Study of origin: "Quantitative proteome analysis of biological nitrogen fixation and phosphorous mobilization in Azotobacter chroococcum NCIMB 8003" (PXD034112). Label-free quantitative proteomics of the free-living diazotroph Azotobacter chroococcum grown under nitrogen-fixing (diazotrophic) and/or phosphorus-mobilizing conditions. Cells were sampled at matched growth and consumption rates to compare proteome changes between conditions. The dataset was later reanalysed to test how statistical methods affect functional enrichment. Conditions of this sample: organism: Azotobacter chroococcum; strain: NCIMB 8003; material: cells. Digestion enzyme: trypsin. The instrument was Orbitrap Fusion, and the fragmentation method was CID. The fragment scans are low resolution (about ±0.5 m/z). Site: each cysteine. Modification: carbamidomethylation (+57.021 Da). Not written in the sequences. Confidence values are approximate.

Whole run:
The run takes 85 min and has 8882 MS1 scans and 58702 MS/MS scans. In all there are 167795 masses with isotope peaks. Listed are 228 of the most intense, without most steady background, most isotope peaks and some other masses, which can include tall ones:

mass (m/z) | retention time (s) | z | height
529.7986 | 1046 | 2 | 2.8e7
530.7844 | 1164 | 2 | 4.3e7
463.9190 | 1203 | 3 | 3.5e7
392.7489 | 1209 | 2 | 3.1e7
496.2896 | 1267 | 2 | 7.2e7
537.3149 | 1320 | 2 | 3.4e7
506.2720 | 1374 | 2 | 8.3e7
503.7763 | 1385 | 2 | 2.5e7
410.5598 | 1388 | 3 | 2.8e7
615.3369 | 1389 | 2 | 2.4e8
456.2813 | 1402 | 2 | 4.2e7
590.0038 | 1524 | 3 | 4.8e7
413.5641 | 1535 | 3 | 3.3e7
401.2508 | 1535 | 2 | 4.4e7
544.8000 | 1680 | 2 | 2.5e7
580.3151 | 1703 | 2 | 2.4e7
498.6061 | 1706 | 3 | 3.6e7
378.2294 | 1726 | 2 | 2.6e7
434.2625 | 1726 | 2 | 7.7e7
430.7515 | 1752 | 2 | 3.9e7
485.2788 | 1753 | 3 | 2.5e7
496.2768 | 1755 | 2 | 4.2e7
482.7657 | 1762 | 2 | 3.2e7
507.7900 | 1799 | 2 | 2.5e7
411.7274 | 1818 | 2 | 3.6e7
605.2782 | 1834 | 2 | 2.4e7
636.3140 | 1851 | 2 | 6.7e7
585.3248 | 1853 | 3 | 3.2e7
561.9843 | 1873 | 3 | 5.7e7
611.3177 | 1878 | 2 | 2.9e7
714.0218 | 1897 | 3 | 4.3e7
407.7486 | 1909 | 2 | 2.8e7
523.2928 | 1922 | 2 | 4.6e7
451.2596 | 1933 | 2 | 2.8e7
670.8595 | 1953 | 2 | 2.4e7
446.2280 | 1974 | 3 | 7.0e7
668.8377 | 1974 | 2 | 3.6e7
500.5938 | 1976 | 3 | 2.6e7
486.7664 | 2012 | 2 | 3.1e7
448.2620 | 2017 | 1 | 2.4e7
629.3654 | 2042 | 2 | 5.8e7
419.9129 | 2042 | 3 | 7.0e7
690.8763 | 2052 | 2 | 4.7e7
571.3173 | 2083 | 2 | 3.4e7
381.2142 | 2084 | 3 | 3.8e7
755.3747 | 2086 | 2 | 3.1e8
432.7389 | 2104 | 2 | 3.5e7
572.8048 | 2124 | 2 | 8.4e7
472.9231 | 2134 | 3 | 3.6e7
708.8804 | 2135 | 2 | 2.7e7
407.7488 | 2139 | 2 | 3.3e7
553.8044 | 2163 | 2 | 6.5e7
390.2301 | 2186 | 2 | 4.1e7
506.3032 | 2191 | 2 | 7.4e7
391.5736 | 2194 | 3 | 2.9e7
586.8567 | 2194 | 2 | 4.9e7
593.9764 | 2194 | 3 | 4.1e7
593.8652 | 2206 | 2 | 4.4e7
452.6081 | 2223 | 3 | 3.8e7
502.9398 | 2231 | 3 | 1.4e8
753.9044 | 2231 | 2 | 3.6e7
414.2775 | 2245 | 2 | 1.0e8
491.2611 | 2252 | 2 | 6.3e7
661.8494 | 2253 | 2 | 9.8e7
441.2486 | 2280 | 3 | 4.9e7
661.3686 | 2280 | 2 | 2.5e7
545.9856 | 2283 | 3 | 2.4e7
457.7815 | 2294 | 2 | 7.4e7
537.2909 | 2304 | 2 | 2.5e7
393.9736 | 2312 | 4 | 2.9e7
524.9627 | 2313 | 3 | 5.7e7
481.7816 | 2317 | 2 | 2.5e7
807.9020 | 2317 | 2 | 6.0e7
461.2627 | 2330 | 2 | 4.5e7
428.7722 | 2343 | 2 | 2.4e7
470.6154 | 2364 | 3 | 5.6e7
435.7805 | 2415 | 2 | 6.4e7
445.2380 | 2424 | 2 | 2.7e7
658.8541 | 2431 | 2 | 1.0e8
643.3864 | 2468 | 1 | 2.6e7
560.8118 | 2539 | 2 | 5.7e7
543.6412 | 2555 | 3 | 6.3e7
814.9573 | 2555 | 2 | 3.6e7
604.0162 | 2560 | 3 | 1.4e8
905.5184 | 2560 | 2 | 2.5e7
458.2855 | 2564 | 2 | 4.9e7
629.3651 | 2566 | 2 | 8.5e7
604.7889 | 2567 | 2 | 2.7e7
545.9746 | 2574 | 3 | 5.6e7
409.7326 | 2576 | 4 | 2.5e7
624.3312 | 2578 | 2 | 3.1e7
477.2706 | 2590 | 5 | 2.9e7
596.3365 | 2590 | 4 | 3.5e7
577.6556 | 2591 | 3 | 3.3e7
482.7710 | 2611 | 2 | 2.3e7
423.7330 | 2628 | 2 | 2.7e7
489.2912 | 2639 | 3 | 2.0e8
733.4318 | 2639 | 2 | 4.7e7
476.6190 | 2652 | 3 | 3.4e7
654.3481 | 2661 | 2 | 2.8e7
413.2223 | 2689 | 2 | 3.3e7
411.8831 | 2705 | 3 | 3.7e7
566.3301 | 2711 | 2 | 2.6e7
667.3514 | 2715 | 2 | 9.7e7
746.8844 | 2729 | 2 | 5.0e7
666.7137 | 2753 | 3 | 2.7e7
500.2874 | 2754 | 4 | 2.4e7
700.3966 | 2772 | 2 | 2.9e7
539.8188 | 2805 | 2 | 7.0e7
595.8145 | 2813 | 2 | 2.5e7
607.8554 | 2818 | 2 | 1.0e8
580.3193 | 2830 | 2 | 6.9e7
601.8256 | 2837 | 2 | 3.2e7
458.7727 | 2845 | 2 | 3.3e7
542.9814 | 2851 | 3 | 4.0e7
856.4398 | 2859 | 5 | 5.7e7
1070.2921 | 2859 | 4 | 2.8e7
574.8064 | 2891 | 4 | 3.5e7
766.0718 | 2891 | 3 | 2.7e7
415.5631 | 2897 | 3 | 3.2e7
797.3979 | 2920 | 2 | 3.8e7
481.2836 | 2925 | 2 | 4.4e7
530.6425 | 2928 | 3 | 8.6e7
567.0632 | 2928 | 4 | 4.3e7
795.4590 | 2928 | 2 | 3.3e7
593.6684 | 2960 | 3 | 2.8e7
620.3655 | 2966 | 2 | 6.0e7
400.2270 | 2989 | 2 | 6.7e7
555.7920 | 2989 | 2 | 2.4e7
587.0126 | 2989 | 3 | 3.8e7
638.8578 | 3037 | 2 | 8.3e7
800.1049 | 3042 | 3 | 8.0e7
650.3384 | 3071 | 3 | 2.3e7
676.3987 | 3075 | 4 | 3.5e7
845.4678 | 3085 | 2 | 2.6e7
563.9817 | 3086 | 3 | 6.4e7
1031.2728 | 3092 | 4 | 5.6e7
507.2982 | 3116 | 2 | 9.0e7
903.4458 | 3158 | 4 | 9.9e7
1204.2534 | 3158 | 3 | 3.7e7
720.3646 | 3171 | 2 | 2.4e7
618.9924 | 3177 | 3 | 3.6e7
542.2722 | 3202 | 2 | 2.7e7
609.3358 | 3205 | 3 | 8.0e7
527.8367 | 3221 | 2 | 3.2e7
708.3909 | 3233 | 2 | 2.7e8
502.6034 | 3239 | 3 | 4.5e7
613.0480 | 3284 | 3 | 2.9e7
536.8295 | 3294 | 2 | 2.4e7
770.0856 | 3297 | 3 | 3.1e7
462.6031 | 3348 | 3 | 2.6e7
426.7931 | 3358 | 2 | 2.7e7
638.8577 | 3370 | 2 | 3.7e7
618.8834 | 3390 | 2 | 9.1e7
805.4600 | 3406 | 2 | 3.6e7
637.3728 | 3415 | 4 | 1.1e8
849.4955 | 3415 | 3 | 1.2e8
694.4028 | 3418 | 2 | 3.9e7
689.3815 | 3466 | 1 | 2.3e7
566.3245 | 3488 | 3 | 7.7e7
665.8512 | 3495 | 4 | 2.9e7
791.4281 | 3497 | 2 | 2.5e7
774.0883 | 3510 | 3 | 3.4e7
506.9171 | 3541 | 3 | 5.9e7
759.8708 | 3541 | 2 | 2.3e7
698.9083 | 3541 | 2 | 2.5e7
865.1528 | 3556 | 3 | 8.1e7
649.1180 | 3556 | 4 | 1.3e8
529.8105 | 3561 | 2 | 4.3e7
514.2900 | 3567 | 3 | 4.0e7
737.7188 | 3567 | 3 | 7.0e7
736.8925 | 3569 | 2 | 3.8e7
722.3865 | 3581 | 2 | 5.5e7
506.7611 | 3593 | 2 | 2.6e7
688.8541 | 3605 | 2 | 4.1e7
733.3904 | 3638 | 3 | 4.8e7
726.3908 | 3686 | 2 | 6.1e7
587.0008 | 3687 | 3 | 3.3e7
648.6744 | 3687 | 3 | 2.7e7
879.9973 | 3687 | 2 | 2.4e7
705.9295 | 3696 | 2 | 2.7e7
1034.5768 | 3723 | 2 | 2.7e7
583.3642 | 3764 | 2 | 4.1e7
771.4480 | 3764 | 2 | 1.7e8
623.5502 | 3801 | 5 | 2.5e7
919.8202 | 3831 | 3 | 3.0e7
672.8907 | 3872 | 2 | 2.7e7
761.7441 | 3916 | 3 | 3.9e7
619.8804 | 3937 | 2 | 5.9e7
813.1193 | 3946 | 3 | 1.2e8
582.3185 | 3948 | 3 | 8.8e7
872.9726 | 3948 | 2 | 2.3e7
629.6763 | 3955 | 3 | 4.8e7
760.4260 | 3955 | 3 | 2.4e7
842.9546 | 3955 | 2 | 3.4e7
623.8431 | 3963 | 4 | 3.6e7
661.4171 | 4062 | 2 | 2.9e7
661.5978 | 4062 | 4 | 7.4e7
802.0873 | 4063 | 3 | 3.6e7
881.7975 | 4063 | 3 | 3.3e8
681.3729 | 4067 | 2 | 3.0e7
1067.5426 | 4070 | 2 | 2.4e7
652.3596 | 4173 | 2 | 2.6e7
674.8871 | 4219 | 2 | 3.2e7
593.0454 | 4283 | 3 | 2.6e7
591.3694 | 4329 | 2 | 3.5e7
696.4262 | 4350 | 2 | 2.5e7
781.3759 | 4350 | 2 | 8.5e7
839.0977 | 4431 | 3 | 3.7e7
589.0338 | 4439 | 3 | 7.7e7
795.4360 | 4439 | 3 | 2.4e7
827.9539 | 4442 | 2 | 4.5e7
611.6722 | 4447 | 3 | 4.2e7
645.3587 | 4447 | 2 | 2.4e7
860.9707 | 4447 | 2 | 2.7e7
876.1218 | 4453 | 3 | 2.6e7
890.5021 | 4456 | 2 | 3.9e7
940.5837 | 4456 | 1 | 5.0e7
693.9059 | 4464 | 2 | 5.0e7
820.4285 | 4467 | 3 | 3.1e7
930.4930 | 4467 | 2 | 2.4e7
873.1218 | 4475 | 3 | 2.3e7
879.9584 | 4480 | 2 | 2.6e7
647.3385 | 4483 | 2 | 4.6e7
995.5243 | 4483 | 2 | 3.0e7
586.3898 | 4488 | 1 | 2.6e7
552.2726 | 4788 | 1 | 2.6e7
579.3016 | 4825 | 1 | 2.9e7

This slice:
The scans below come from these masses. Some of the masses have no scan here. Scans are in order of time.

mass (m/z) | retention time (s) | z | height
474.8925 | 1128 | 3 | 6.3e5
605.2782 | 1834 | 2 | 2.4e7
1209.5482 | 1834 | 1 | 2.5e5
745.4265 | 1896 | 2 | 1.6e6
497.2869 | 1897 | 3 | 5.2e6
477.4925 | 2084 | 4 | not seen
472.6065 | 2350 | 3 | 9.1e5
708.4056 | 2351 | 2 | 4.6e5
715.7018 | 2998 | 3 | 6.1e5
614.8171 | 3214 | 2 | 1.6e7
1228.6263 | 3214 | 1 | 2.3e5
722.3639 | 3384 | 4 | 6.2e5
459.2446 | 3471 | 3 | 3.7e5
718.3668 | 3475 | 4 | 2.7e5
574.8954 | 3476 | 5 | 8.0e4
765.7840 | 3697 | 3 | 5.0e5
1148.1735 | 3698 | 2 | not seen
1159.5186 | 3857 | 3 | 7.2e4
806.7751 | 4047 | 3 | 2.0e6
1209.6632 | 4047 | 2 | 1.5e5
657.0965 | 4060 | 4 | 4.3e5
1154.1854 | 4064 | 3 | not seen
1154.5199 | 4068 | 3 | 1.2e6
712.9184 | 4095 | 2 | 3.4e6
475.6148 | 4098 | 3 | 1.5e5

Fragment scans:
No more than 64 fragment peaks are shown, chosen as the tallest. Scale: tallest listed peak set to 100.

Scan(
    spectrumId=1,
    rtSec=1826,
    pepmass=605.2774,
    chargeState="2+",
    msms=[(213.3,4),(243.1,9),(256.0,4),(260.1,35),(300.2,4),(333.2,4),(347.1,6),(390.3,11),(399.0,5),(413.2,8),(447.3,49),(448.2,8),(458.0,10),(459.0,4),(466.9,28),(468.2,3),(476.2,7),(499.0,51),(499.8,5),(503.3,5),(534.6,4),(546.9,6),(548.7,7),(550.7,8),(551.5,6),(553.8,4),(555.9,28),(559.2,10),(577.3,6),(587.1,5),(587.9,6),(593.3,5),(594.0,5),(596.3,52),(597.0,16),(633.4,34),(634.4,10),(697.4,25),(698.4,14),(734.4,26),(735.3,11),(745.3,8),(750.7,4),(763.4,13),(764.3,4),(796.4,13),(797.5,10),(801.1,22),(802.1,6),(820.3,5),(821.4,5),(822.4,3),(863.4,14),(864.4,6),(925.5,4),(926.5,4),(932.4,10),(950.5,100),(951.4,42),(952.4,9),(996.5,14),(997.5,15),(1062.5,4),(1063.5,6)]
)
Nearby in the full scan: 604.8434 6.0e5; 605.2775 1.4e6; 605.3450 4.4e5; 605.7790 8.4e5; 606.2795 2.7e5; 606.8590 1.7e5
Peak annotations: b2-NH3 at 243.1, b2 at 260.1, y3 at 333.2, b3 at 347.1, y4 at 390.3, y5 at 447.3, y9-H2O++ at 466.9, b4 at 476.2, y10++ at 555.9, b5-H2O at 559.2, b5 at 577.3, parent-H2O++ at 596.3, y6 at 633.4, y6 iso1 at 634.4, y7 at 734.4, y7 iso1 at 735.3, b6-H2O at 745.3, b6 at 763.4, b6 iso1 at 764.3, b7 at 820.3, y8 at 863.4, y8 iso1 at 864.4, y9-H2O at 932.4, y9 at 950.5, y9 iso1 at 951.4
Shortlist: {"VCSETWGGSAR": "99%"}

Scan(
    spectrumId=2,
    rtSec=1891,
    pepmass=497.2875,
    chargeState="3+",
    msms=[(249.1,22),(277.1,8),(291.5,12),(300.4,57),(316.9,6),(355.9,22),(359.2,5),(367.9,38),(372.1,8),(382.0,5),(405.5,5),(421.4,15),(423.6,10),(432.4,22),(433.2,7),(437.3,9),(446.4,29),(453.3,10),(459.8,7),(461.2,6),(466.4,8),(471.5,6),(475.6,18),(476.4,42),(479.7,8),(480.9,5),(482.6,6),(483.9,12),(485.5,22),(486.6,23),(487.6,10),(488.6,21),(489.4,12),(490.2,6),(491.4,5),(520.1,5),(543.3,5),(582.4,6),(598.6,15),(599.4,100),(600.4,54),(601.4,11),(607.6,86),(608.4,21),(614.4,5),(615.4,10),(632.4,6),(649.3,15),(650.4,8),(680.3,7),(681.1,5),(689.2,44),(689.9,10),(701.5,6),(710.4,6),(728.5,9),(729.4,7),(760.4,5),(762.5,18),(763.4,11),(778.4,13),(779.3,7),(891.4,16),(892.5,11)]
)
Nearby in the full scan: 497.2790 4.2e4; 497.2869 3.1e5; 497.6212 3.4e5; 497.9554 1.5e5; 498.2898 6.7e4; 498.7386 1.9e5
Peak annotations: a2 at 249.1, b2 at 277.1, y5++ at 300.4, b6++ at 382.0, y7++ at 421.4, b7-H2O++ at 437.3, b7++ at 446.4, y5-NH3 at 582.4, y5 at 599.4, y10++ at 607.6, b5-NH3 at 632.4, b5 at 649.3, b5 iso1 at 650.4, y11++ at 689.2, y6 at 728.5, b6 at 762.5, b6 iso1 at 763.4, b7 at 891.4, b7 iso1 at 892.5
Shortlist: {"LYKDEIEPNLKK": "99%"}

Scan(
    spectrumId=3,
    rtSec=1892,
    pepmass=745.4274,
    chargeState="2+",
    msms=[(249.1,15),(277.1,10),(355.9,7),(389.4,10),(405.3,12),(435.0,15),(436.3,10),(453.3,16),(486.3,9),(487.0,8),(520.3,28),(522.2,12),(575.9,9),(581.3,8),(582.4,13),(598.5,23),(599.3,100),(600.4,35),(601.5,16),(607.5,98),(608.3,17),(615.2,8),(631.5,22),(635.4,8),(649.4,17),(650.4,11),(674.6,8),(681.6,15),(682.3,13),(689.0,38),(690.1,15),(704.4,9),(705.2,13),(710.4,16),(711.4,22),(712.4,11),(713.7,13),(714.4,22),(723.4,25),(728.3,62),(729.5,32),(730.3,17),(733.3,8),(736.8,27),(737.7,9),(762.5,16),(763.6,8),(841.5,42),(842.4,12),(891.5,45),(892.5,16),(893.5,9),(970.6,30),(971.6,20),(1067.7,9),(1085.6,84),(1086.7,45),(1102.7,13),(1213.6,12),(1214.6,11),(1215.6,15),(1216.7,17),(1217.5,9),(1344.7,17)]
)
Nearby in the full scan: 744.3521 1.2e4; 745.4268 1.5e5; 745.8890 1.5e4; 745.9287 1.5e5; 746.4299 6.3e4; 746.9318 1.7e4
Same neutral mass as scan 2, in a different charge state and at about the same time. Recurring here: scan 2's b2, b5, b6, b7, y5, y6, y10++ and y11++.
Peak annotations: b2 at 277.1, y6-H2O++ at 355.9, b3 at 405.3, b4 at 520.3, y5-H2O at 581.3, y5-NH3 at 582.4, y5 at 599.3, y5 iso1 at 600.4, y10++ at 607.5, b5 at 649.4, y11++ at 689.0, y6-H2O at 710.4, y6 at 728.3, y6 iso1 at 729.5, b6 at 762.5, b6 iso1 at 763.6, y7 at 841.5, y7 iso1 at 842.4, b7 at 891.5, b7 iso1 at 892.5, y8 at 970.6, y8 iso1 at 971.6, y9 at 1085.6, y9 iso1 at 1086.7, b9 at 1102.7, y10 at 1213.6, y10 iso1 at 1214.6, b10 at 1215.6
Shortlist: {"LYKDEIEPNLKK": "99%"}

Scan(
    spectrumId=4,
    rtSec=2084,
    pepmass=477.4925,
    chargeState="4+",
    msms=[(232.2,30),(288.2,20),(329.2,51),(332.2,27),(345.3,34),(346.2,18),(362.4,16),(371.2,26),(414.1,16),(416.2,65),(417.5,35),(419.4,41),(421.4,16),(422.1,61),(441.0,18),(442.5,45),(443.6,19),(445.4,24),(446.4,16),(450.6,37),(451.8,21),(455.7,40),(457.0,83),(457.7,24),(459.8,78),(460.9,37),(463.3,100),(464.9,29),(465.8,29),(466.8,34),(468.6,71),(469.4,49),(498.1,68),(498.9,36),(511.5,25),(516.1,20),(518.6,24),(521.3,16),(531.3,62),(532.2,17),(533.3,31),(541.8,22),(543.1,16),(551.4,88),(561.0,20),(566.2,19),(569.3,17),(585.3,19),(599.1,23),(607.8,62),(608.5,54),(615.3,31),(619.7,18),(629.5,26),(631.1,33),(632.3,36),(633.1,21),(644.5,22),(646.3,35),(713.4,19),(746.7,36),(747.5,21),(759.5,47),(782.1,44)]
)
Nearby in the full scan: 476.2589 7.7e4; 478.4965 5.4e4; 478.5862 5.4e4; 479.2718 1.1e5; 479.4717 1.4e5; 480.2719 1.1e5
Peak annotations: y2 at 232.2, b5++ at 329.2, y3 at 345.3, y4 at 416.2, b7++ at 421.4, b9++ at 518.6, y5 at 531.3, y5 iso1 at 532.2, b11++ at 632.3, y6 at 644.5, b13++ at 746.7, y7 at 759.5, b14++ at 782.1
Shortlist: {"M(ox)RHESPSHGIDLDALGR": "95%"}

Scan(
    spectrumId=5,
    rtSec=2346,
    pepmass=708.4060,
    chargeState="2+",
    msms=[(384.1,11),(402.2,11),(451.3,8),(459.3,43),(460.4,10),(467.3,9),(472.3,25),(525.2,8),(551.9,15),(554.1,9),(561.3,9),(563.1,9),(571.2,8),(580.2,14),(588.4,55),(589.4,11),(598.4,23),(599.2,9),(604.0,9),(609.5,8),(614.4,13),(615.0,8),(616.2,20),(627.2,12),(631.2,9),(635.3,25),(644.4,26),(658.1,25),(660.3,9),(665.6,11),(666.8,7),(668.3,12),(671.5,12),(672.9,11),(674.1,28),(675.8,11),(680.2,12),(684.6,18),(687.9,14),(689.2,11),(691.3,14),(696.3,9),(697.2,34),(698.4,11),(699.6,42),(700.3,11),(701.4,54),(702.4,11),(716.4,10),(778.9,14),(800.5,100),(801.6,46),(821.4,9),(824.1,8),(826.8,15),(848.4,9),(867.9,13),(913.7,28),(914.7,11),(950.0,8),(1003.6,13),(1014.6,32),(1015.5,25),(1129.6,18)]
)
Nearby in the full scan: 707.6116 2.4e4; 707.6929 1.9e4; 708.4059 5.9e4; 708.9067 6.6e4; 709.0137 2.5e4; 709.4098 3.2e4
Peak annotations: b5-H2O at 384.1, b5 at 402.2, y4 at 459.3, y4 iso1 at 460.4, y5 at 588.4, y5 iso1 at 589.4, b7-H2O at 598.4, b7-H2O iso1 at 599.2, y12++ at 644.4, parent-H2O++ at 699.6, y6 at 701.4, y6 iso1 at 702.4, y7 at 800.5, y7 iso1 at 801.6, y8 at 913.7, y8 iso1 at 914.7, y9 at 1014.6, y9 iso1 at 1015.5, y10 at 1129.6
Shortlist: {"GAGTDTIVIEGVKR": "99%"}

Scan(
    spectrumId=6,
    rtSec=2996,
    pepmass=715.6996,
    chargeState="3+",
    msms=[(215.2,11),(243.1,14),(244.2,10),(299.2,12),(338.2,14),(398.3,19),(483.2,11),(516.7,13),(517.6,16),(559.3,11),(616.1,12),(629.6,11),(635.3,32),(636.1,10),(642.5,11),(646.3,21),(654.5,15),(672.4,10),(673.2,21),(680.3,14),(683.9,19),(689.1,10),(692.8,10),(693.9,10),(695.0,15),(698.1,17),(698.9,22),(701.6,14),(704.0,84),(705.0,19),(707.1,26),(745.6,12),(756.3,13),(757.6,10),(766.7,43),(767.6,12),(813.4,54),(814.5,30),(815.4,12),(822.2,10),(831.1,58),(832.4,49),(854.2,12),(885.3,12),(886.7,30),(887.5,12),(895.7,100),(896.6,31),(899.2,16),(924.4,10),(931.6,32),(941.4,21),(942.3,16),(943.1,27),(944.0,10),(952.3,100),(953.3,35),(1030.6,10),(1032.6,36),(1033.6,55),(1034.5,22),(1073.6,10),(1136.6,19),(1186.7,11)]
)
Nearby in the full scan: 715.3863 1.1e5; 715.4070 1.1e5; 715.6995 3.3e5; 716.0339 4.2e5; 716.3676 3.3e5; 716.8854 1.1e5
Peak annotations: a2 at 215.2, b2 at 243.1, b3-H2O at 338.2, y17+++ at 635.3, y6 at 642.5, y13++ at 692.8, y7 at 756.3, y14++ at 766.7, y8 at 813.4, y8 iso1 at 814.5, y15++ at 831.1, y16++ at 895.7, y9 at 941.4, y9 iso1 at 942.3, y17++ at 952.3, b9-H2O at 1073.6, b10-H2O at 1186.7
Shortlist: {"ELLEEFRSSLQGNSSHSPK": "99%"}

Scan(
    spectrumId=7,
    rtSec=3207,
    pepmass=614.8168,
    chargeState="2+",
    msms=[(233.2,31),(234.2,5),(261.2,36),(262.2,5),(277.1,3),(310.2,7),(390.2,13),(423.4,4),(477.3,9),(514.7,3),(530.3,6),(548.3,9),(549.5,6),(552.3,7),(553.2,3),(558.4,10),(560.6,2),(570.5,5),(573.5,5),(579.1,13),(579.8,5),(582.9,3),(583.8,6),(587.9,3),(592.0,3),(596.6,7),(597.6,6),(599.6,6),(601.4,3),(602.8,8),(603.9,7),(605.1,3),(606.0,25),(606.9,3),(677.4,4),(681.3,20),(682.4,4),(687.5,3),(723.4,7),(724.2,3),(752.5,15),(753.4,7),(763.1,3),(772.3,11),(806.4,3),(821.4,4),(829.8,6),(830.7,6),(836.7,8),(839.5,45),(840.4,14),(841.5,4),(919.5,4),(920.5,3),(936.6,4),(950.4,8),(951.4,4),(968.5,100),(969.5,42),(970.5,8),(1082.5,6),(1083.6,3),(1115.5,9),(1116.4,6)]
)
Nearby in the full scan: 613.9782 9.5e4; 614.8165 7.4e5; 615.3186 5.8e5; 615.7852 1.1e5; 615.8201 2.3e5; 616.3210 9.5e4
Peak annotations: a2 at 233.2, b2 at 261.2, y2 at 310.2, b3 at 390.2, y3 at 423.4, b4 at 477.3, b5-H2O at 530.3, b5 at 548.3, y4 at 552.3, y9++ at 558.4, parent-H2O++ at 606.0, b6 at 677.4, y5 at 681.3, y5 iso1 at 682.4, y6 at 752.5, y6 iso1 at 753.4, b7 at 806.4, y7-H2O at 821.4, y7 at 839.5, y7 iso1 at 840.4, b8 at 919.5, b8 iso1 at 920.5, y8-H2O at 950.4, y8 at 968.5, y8 iso1 at 969.5, b9 at 1082.5, b9 iso1 at 1083.6, y9 at 1115.5, y9 iso1 at 1116.4
Shortlist: {"IFESAEELYK": "99%"}

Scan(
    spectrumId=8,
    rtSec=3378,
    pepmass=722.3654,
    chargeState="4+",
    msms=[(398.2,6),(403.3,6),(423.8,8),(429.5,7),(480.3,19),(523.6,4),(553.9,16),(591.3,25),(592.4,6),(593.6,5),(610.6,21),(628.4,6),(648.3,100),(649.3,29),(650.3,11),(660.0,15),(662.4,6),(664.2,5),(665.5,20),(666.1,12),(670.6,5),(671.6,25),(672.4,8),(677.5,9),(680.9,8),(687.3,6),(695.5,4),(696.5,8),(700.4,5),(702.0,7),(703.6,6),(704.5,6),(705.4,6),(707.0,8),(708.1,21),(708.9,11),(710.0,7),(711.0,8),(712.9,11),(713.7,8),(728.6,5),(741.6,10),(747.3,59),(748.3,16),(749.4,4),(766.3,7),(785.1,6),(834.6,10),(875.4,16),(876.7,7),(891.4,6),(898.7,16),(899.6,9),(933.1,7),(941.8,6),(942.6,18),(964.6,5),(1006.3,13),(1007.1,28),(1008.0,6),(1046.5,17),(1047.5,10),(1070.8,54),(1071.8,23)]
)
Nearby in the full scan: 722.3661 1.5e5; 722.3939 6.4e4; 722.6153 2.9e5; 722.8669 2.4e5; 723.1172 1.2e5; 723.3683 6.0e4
Peak annotations: y3 at 403.3, b6++ at 423.8, b7++ at 480.3, b8++ at 553.9, y5 at 591.3, y5 iso1 at 592.4, b9++ or y11++ at 610.6, y6 at 648.3, y6 iso1 at 649.3, b10++ at 660.0, b16+++ at 671.6, y7 at 747.3, y7 iso1 at 748.3, y15++ or b13++ at 834.6, y8 at 875.4, b14++ at 898.7, y17++ at 964.6, b16++ at 1006.3, b17++ at 1070.8
Shortlist: {"M(ox)RHYEIIFLVHPDQSEQVGGMVER": "99%"}

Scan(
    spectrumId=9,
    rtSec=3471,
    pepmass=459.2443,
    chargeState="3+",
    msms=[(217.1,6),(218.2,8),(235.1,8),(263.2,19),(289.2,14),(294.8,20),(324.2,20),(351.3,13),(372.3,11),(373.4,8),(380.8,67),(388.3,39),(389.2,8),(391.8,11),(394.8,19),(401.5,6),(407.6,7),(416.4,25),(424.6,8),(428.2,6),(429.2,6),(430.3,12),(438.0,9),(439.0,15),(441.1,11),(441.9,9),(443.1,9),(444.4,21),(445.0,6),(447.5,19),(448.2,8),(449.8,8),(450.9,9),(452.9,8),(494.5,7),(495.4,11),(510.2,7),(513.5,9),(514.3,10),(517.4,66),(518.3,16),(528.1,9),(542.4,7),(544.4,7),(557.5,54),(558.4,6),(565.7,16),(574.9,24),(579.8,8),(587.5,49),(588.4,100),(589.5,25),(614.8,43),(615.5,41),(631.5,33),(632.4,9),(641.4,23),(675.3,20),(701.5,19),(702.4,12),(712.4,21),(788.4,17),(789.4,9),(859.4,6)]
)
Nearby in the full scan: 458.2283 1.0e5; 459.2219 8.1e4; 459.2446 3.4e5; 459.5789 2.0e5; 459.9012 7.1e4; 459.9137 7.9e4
Peak annotations: y2 at 218.2, a2 at 235.1, b2 at 263.2, y3 at 289.2, y6++ at 294.8, y7++ at 351.3, y4 at 388.3, y4 iso1 at 389.2, b7++ at 394.8, b8++ at 430.3, b5-H2O at 510.2, y5 at 517.4, y5 iso1 at 518.3, b10++ at 544.4, y11++ at 557.5, b11++ at 579.8, y6 at 588.4, y6 iso1 at 589.5, y12++ at 614.8, b12++ at 615.5, b6 at 675.3, y7 at 701.5, b7 at 788.4, b7 iso1 at 789.4, b8 at 859.4
Shortlist: {"FDGHAFLAEVAAK": "99%"}

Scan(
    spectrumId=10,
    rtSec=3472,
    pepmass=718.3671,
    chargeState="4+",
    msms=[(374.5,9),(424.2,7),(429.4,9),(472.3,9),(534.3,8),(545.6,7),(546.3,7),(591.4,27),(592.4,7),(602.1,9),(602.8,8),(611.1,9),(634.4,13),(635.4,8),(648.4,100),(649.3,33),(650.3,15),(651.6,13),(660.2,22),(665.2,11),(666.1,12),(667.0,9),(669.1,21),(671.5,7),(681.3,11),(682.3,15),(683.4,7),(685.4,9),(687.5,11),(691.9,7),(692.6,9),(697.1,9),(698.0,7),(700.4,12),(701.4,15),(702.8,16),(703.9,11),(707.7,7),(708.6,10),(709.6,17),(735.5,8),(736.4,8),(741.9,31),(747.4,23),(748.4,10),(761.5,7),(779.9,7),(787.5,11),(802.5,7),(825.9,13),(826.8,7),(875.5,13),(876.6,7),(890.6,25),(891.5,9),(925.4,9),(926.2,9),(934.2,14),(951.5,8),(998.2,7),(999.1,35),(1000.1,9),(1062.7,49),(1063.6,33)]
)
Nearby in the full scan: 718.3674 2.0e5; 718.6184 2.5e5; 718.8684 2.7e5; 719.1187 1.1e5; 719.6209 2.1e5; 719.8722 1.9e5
Against scan 8, the neutral mass is about 15.99 Da lighter. Recurring here: that scan's y5, y6, y7 and y8. Moved by the same mass, divided by the ion's charge: scan 8's b7++ to 472.3, b14++ to 890.6, b17++ to 1062.7.
Peak annotations: y7++ at 374.5, b7++ at 472.3, y4 at 534.3, y5 at 591.4, y5 iso1 at 592.4, y6 at 648.4, y6 iso1 at 649.3, y18+++ at 681.3, b18+++ at 741.9, y7 at 747.4, y7 iso1 at 748.4, b20+++ at 779.9, a6 at 802.5, y8 at 875.5, y8 iso1 at 876.6, b14++ at 890.6, b15++ at 934.2, b17++ at 1062.7
Shortlist: {"MRHYEIIFLVHPDQSEQVGGMVER": "99%"}

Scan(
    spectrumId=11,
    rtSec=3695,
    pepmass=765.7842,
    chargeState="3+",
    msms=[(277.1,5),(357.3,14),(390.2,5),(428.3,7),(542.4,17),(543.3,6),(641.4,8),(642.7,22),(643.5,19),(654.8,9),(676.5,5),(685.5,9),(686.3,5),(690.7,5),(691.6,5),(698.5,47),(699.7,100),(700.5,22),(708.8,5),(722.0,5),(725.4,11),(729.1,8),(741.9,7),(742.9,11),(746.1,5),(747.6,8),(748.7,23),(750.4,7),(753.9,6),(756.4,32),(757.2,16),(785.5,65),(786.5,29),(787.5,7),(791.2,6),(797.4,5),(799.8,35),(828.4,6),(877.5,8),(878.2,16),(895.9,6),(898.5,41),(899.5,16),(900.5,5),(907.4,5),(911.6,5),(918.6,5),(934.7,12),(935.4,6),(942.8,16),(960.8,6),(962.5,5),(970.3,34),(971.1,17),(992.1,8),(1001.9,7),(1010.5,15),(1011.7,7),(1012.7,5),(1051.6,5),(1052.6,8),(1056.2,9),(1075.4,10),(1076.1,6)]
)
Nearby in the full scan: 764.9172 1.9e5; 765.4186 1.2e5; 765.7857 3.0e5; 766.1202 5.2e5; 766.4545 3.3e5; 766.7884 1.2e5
Peak annotations: b2 at 277.1, y3 at 357.3, b3 at 390.2, y4 at 428.3, y5 at 542.4, y5 iso1 at 543.3, y6 at 641.4, b13++ at 642.7, y7 at 698.5, b14++ at 699.7, b7-H2O at 725.4, b15++ at 756.4, y8 at 785.5, y8 iso1 at 786.5, b16++ at 799.8, b18++ at 877.5, y9 at 898.5, y9 iso1 at 899.5, b19++ at 934.7, b20++ at 970.3, b22++ at 1075.4
Shortlist: {"YIIAPKGVAAGDQLISGVNAPIK": "99%"}

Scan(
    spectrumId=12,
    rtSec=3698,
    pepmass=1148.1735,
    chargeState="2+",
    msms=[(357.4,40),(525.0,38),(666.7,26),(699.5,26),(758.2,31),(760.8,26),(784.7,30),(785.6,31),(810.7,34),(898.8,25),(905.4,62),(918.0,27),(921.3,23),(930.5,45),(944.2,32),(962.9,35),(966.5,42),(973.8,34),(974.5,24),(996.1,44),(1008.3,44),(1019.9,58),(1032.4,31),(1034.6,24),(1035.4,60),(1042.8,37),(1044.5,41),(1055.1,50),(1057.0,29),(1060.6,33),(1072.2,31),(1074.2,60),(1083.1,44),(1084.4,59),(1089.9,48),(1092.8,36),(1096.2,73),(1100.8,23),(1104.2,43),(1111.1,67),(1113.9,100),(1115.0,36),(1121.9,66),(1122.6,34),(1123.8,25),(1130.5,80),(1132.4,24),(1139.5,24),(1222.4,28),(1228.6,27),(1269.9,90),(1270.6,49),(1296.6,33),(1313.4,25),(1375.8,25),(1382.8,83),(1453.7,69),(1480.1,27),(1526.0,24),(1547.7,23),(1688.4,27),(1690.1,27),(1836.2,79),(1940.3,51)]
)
Same neutral mass as scan 11, in a different charge state and at about the same time. The peaks in common include scan 11's b14++, y3, y8 and y9.
Peak annotations: y3 at 357.4, b14++ at 699.5, y8 at 785.6, y9 at 898.8, y19++ at 918.0, b10-H2O at 966.5, y14 at 1382.8, y15 at 1453.7
Shortlist: {"YIIAPKGVAAGDQLISGVNAPIK": "90%"}

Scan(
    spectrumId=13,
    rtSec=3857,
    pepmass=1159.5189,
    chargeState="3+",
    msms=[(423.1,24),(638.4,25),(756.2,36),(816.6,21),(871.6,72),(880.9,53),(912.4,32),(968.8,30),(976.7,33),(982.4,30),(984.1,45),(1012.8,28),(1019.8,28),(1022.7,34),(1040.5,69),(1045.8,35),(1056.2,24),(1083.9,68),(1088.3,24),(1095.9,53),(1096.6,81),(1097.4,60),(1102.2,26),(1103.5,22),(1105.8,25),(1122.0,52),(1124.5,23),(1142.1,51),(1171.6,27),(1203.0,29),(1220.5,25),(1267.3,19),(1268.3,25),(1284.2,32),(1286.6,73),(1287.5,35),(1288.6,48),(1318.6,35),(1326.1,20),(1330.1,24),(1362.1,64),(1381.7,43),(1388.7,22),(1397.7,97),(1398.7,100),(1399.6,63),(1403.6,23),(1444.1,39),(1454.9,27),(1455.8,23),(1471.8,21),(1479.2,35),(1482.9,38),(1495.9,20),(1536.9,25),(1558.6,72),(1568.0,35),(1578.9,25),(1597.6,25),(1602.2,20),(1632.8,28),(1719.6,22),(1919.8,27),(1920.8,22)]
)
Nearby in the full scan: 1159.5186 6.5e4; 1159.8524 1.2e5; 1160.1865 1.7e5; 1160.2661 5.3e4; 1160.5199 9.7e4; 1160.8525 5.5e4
Peak annotations: y3 at 423.1, y6 at 756.2, y7 at 871.6, y16++ at 968.8, b18++ at 1040.5, y19++ at 1095.9, b10 at 1171.6, y21++ at 1203.0, y22++ at 1267.3, b11 at 1286.6, b11 iso1 at 1287.5, y12 at 1397.7, y12 iso1 at 1398.7, b13 at 1454.9, b13 iso1 at 1455.8, b17 at 1919.8, b17 iso1 at 1920.8
Shortlist: {"SEQQNDELKVDPASFACCPDNSIDYAVM(ox)EK": "90%"}

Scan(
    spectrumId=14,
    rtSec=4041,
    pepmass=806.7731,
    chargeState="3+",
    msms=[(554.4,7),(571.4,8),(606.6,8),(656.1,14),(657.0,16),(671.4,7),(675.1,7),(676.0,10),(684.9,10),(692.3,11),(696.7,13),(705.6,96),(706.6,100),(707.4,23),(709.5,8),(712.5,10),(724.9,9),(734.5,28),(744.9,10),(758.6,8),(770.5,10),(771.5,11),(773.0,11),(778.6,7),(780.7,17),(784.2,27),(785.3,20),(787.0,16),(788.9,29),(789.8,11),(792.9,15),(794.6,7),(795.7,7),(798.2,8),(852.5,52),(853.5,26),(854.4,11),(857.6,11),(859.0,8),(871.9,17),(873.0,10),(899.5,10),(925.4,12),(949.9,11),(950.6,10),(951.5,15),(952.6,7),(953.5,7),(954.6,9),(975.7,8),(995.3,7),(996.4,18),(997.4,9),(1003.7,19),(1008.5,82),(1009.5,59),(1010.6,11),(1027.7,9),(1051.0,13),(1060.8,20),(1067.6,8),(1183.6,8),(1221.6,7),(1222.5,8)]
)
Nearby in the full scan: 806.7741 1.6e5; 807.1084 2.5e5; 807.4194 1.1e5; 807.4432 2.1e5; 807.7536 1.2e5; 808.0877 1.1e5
Peak annotations: y11++ at 554.4, b6 at 671.4, y14++ at 696.7, y7 or b14++ at 705.6, b15++ at 734.5, b16++ at 784.2, y8 at 852.5, b17++ at 857.6, y9 at 951.5, y9 iso1 at 952.6, y20++ at 995.3, y10 at 1008.5, y10 iso1 at 1009.5, b10 at 1027.7, y12 at 1221.6
Shortlist: {"TEQALKAEGVAVNVGVFPFAASGR": "90%"}

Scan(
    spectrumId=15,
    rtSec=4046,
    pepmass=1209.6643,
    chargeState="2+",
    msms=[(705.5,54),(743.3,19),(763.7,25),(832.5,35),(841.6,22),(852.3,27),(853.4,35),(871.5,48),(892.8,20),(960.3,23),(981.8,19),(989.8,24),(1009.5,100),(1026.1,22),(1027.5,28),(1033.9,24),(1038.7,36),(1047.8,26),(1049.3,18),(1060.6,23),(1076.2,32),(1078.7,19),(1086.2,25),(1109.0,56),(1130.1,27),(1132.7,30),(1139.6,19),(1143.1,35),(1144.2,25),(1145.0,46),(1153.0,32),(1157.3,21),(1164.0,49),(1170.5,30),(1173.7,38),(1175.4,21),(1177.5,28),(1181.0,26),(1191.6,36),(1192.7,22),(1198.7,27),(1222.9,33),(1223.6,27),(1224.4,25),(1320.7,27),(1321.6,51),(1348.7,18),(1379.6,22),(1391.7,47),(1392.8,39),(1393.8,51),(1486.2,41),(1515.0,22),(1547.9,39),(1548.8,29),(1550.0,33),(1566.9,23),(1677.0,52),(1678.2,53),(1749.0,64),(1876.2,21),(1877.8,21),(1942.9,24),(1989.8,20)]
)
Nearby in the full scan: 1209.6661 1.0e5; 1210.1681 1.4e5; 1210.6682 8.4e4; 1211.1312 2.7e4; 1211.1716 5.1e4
Peak annotations: y7 at 705.5, y8 at 852.3, b8-H2O at 853.4, b8 at 871.5, b10-H2O at 1009.5, b10 at 1027.5, y13 at 1320.7, y14 at 1391.7, y14 iso1 at 1392.8, y16 at 1547.9, b16 at 1566.9, y17 at 1677.0, y19 at 1876.2
Shortlist: {"TEQALKAEGVAVNVGVFPFAASGR": "90%"}

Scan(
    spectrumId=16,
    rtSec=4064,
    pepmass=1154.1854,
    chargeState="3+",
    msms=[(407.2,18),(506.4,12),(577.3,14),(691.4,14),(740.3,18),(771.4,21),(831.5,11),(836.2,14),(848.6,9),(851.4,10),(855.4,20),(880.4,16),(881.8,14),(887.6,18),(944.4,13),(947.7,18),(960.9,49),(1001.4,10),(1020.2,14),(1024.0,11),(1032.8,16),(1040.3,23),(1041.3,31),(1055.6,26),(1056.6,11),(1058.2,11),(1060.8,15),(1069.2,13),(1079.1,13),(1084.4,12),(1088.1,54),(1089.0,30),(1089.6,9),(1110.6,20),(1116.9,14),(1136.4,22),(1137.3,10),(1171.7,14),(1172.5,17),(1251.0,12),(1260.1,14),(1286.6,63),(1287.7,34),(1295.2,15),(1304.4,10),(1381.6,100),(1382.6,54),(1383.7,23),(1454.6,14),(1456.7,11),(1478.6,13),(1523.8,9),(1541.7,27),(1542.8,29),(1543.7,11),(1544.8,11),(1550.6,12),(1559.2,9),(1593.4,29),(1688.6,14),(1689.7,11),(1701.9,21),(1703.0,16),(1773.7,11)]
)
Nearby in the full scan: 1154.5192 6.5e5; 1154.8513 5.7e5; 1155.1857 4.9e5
Against scan 13, this peptide measures about 16.00 Da lighter. The peaks in common include scan 13's b10, b11, b13 and b18++. Shifted by that mass, divided by the ion's charge: that scan's y3 to 407.2, y6 to 740.3, y7 to 855.4, y12 to 1381.6, y19++ to 1088.1.
Peak annotations: y3 at 407.2, y5 at 577.3, y12++ at 691.4, y6 at 740.3, b14++ or y13++ at 771.4, y14++ at 851.4, y7 at 855.4, b16++ at 880.4, b8 at 944.4, y16++ or b17++ at 960.9, b18++ at 1040.3, y9 at 1055.6, y9 iso1 at 1056.6, y19-H2O++ at 1079.1, y19++ at 1088.1, b10 at 1171.7, b11 at 1286.6, b11 iso1 at 1287.7, y12 at 1381.6, y12 iso1 at 1382.6, b13 at 1454.6, b26++ at 1478.6, b14-H2O or y13-H2O at 1523.8, y13 or b14 at 1541.7, y27++ at 1559.2, b28++ at 1593.4
Shortlist: {"SEQQNDELKVDPASFACCPDNSIDYAVMEK": "99%"}

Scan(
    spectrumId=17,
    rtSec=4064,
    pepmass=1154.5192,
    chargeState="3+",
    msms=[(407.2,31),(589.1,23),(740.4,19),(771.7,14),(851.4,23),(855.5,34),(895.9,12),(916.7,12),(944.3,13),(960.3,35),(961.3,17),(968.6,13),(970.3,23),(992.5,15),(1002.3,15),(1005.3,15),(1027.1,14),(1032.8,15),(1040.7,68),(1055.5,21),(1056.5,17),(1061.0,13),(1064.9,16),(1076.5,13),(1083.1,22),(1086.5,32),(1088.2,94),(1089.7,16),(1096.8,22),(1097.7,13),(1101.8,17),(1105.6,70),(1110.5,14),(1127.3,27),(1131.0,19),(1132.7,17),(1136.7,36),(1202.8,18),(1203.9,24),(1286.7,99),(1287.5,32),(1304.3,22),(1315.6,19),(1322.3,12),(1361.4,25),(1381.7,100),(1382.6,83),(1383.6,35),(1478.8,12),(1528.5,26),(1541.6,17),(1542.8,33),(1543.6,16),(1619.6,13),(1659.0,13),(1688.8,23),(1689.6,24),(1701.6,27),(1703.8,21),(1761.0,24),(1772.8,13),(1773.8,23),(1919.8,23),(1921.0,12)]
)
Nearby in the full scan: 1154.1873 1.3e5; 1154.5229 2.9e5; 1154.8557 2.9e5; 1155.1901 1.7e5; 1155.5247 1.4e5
Peak annotations: y3 at 407.2, y6 at 740.4, y13++ or b14++ at 771.7, y14++ at 851.4, y7 at 855.5, y16++ at 960.3, y8 at 968.6, b18++ at 1040.7, y9 at 1055.5, y19++ at 1088.2, b19++ at 1089.7, y20-H2O++ at 1136.7, b21++ at 1203.9, b23++ at 1304.3, y23++ at 1315.6, y12 at 1381.7, y12 iso1 at 1382.6, b26++ at 1478.8, b27++ at 1528.5, y13 at 1541.6, b14 at 1542.8, b14 iso1 at 1543.6, y14 at 1701.6, b16 at 1761.0, y15 at 1772.8, y16 at 1919.8
Shortlist: {"SEQQN(deam)DELKVDPASFACCPDNSIDYAVMEK": "40%", "SEQQNDELKVDPASFACCPDNSIDYAVMEK with an M+1 precursor": "30%", "SEQ(deam)QNDELKVDPASFACCPDNSIDYAVMEK": "10%", "SEQQ(deam)NDELKVDPASFACCPDNSIDYAVMEK": "10%"}

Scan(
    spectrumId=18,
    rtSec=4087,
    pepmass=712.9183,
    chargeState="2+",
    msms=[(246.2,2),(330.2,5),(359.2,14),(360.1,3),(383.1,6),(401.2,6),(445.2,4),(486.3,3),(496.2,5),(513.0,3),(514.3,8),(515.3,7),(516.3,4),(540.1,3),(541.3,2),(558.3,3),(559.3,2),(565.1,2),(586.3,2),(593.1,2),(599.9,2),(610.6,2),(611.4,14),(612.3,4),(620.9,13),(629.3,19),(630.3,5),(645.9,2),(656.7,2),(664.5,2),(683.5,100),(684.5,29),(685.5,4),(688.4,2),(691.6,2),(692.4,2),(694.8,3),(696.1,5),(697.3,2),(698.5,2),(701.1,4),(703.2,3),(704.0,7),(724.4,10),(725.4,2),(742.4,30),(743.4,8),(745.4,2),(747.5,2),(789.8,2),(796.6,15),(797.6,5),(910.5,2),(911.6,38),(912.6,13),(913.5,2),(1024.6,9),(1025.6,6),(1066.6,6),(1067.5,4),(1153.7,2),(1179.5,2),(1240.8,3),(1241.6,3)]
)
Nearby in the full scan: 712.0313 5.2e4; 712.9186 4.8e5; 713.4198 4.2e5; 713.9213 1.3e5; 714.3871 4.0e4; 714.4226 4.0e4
Peak annotations: y2 at 246.2, y3 at 359.2, y3 iso1 at 360.1, b4-H2O at 383.1, b4 at 401.2, a5 at 486.3, b5-H2O at 496.2, y10++ at 513.0, b5 at 514.3, y5 at 515.3, y6 at 586.3, b6-H2O at 611.4, b6-H2O iso1 at 612.3, y12++ at 620.9, b6 at 629.3, b6 iso1 at 630.3, y7 at 683.5, y7 iso1 at 684.5, parent-H2O++ at 704.0, b7-H2O at 724.4, b7 at 742.4, b7 iso1 at 743.4, y8 at 796.6, y8 iso1 at 797.6, b9 at 910.5, y9 at 911.6, y9 iso1 at 912.6, y10 at 1024.6, y10 iso1 at 1025.6, b11 at 1066.6, b11 iso1 at 1067.5, y11 at 1153.7, y12 at 1240.8
Shortlist: {"AISELDLPAGVLAR": "99%"}

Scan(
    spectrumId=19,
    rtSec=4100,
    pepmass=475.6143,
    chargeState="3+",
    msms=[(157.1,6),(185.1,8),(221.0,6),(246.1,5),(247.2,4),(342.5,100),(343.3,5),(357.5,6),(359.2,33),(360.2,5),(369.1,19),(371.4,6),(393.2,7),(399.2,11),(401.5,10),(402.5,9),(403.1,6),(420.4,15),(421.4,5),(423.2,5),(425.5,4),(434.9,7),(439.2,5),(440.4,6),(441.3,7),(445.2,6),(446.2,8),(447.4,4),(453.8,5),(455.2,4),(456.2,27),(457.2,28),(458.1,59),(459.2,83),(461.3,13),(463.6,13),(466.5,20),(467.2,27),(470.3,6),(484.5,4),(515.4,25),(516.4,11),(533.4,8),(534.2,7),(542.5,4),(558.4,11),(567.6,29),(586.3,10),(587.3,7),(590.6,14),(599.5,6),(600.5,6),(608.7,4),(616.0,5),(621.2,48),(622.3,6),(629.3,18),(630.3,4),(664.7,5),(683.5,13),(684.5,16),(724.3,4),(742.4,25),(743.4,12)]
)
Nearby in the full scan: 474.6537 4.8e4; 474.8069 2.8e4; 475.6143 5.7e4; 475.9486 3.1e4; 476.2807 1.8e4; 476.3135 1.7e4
The same neutral mass as scan 18, in a different charge state and at about the same time. The peaks in common include that scan's b6, b7, y2, y3, y5, y6, y7 and y12++.
Peak annotations: b2 at 185.1, y2 at 246.1, y7++ at 342.5, y3 at 359.2, y3 iso1 at 360.2, y8++ at 399.2, b8++ at 420.4, y4-NH3 at 441.3, y9++ or b9++ at 456.2, y4 at 458.1, y5 at 515.4, y5 iso1 at 516.4, y6 at 586.3, b12++ at 590.6, y12++ at 621.2, b6 at 629.3, b6 iso1 at 630.3, y7 at 683.5, b7-H2O at 724.3, b7 at 742.4, b7 iso1 at 743.4
Shortlist: {"AISELDLPAGVLAR": "99%"}

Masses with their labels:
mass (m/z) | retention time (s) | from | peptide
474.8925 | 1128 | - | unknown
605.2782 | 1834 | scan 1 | VCSETWGGSAR
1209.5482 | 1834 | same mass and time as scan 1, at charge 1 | VCSETWGGSAR
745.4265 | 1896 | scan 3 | LYKDEIEPNLKK
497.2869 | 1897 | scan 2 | LYKDEIEPNLKK
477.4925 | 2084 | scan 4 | M(ox)RHESPSHGIDLDALGR
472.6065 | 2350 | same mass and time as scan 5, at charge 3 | GAGTDTIVIEGVKR
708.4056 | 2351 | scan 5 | GAGTDTIVIEGVKR
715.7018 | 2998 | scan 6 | ELLEEFRSSLQGNSSHSPK
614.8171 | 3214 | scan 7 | IFESAEELYK
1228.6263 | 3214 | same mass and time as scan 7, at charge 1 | IFESAEELYK
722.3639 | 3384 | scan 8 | M(ox)RHYEIIFLVHPDQSEQVGGMVER
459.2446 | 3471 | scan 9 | FDGHAFLAEVAAK
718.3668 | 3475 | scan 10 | MRHYEIIFLVHPDQSEQVGGMVER
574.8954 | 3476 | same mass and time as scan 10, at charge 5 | MRHYEIIFLVHPDQSEQVGGMVER
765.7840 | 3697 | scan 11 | YIIAPKGVAAGDQLISGVNAPIK
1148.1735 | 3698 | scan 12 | YIIAPKGVAAGDQLISGVNAPIK
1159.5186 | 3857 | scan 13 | SEQQNDELKVDPASFACCPDNSIDYAVM(ox)EK
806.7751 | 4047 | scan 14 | TEQALKAEGVAVNVGVFPFAASGR
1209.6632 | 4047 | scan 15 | TEQALKAEGVAVNVGVFPFAASGR
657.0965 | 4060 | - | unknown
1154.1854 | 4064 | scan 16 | SEQQNDELKVDPASFACCPDNSIDYAVMEK
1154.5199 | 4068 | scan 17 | SEQQN(deam)DELKVDPASFACCPDNSIDYAVMEK (uncertain)
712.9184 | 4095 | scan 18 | AISELDLPAGVLAR
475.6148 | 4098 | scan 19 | AISELDLPAGVLAR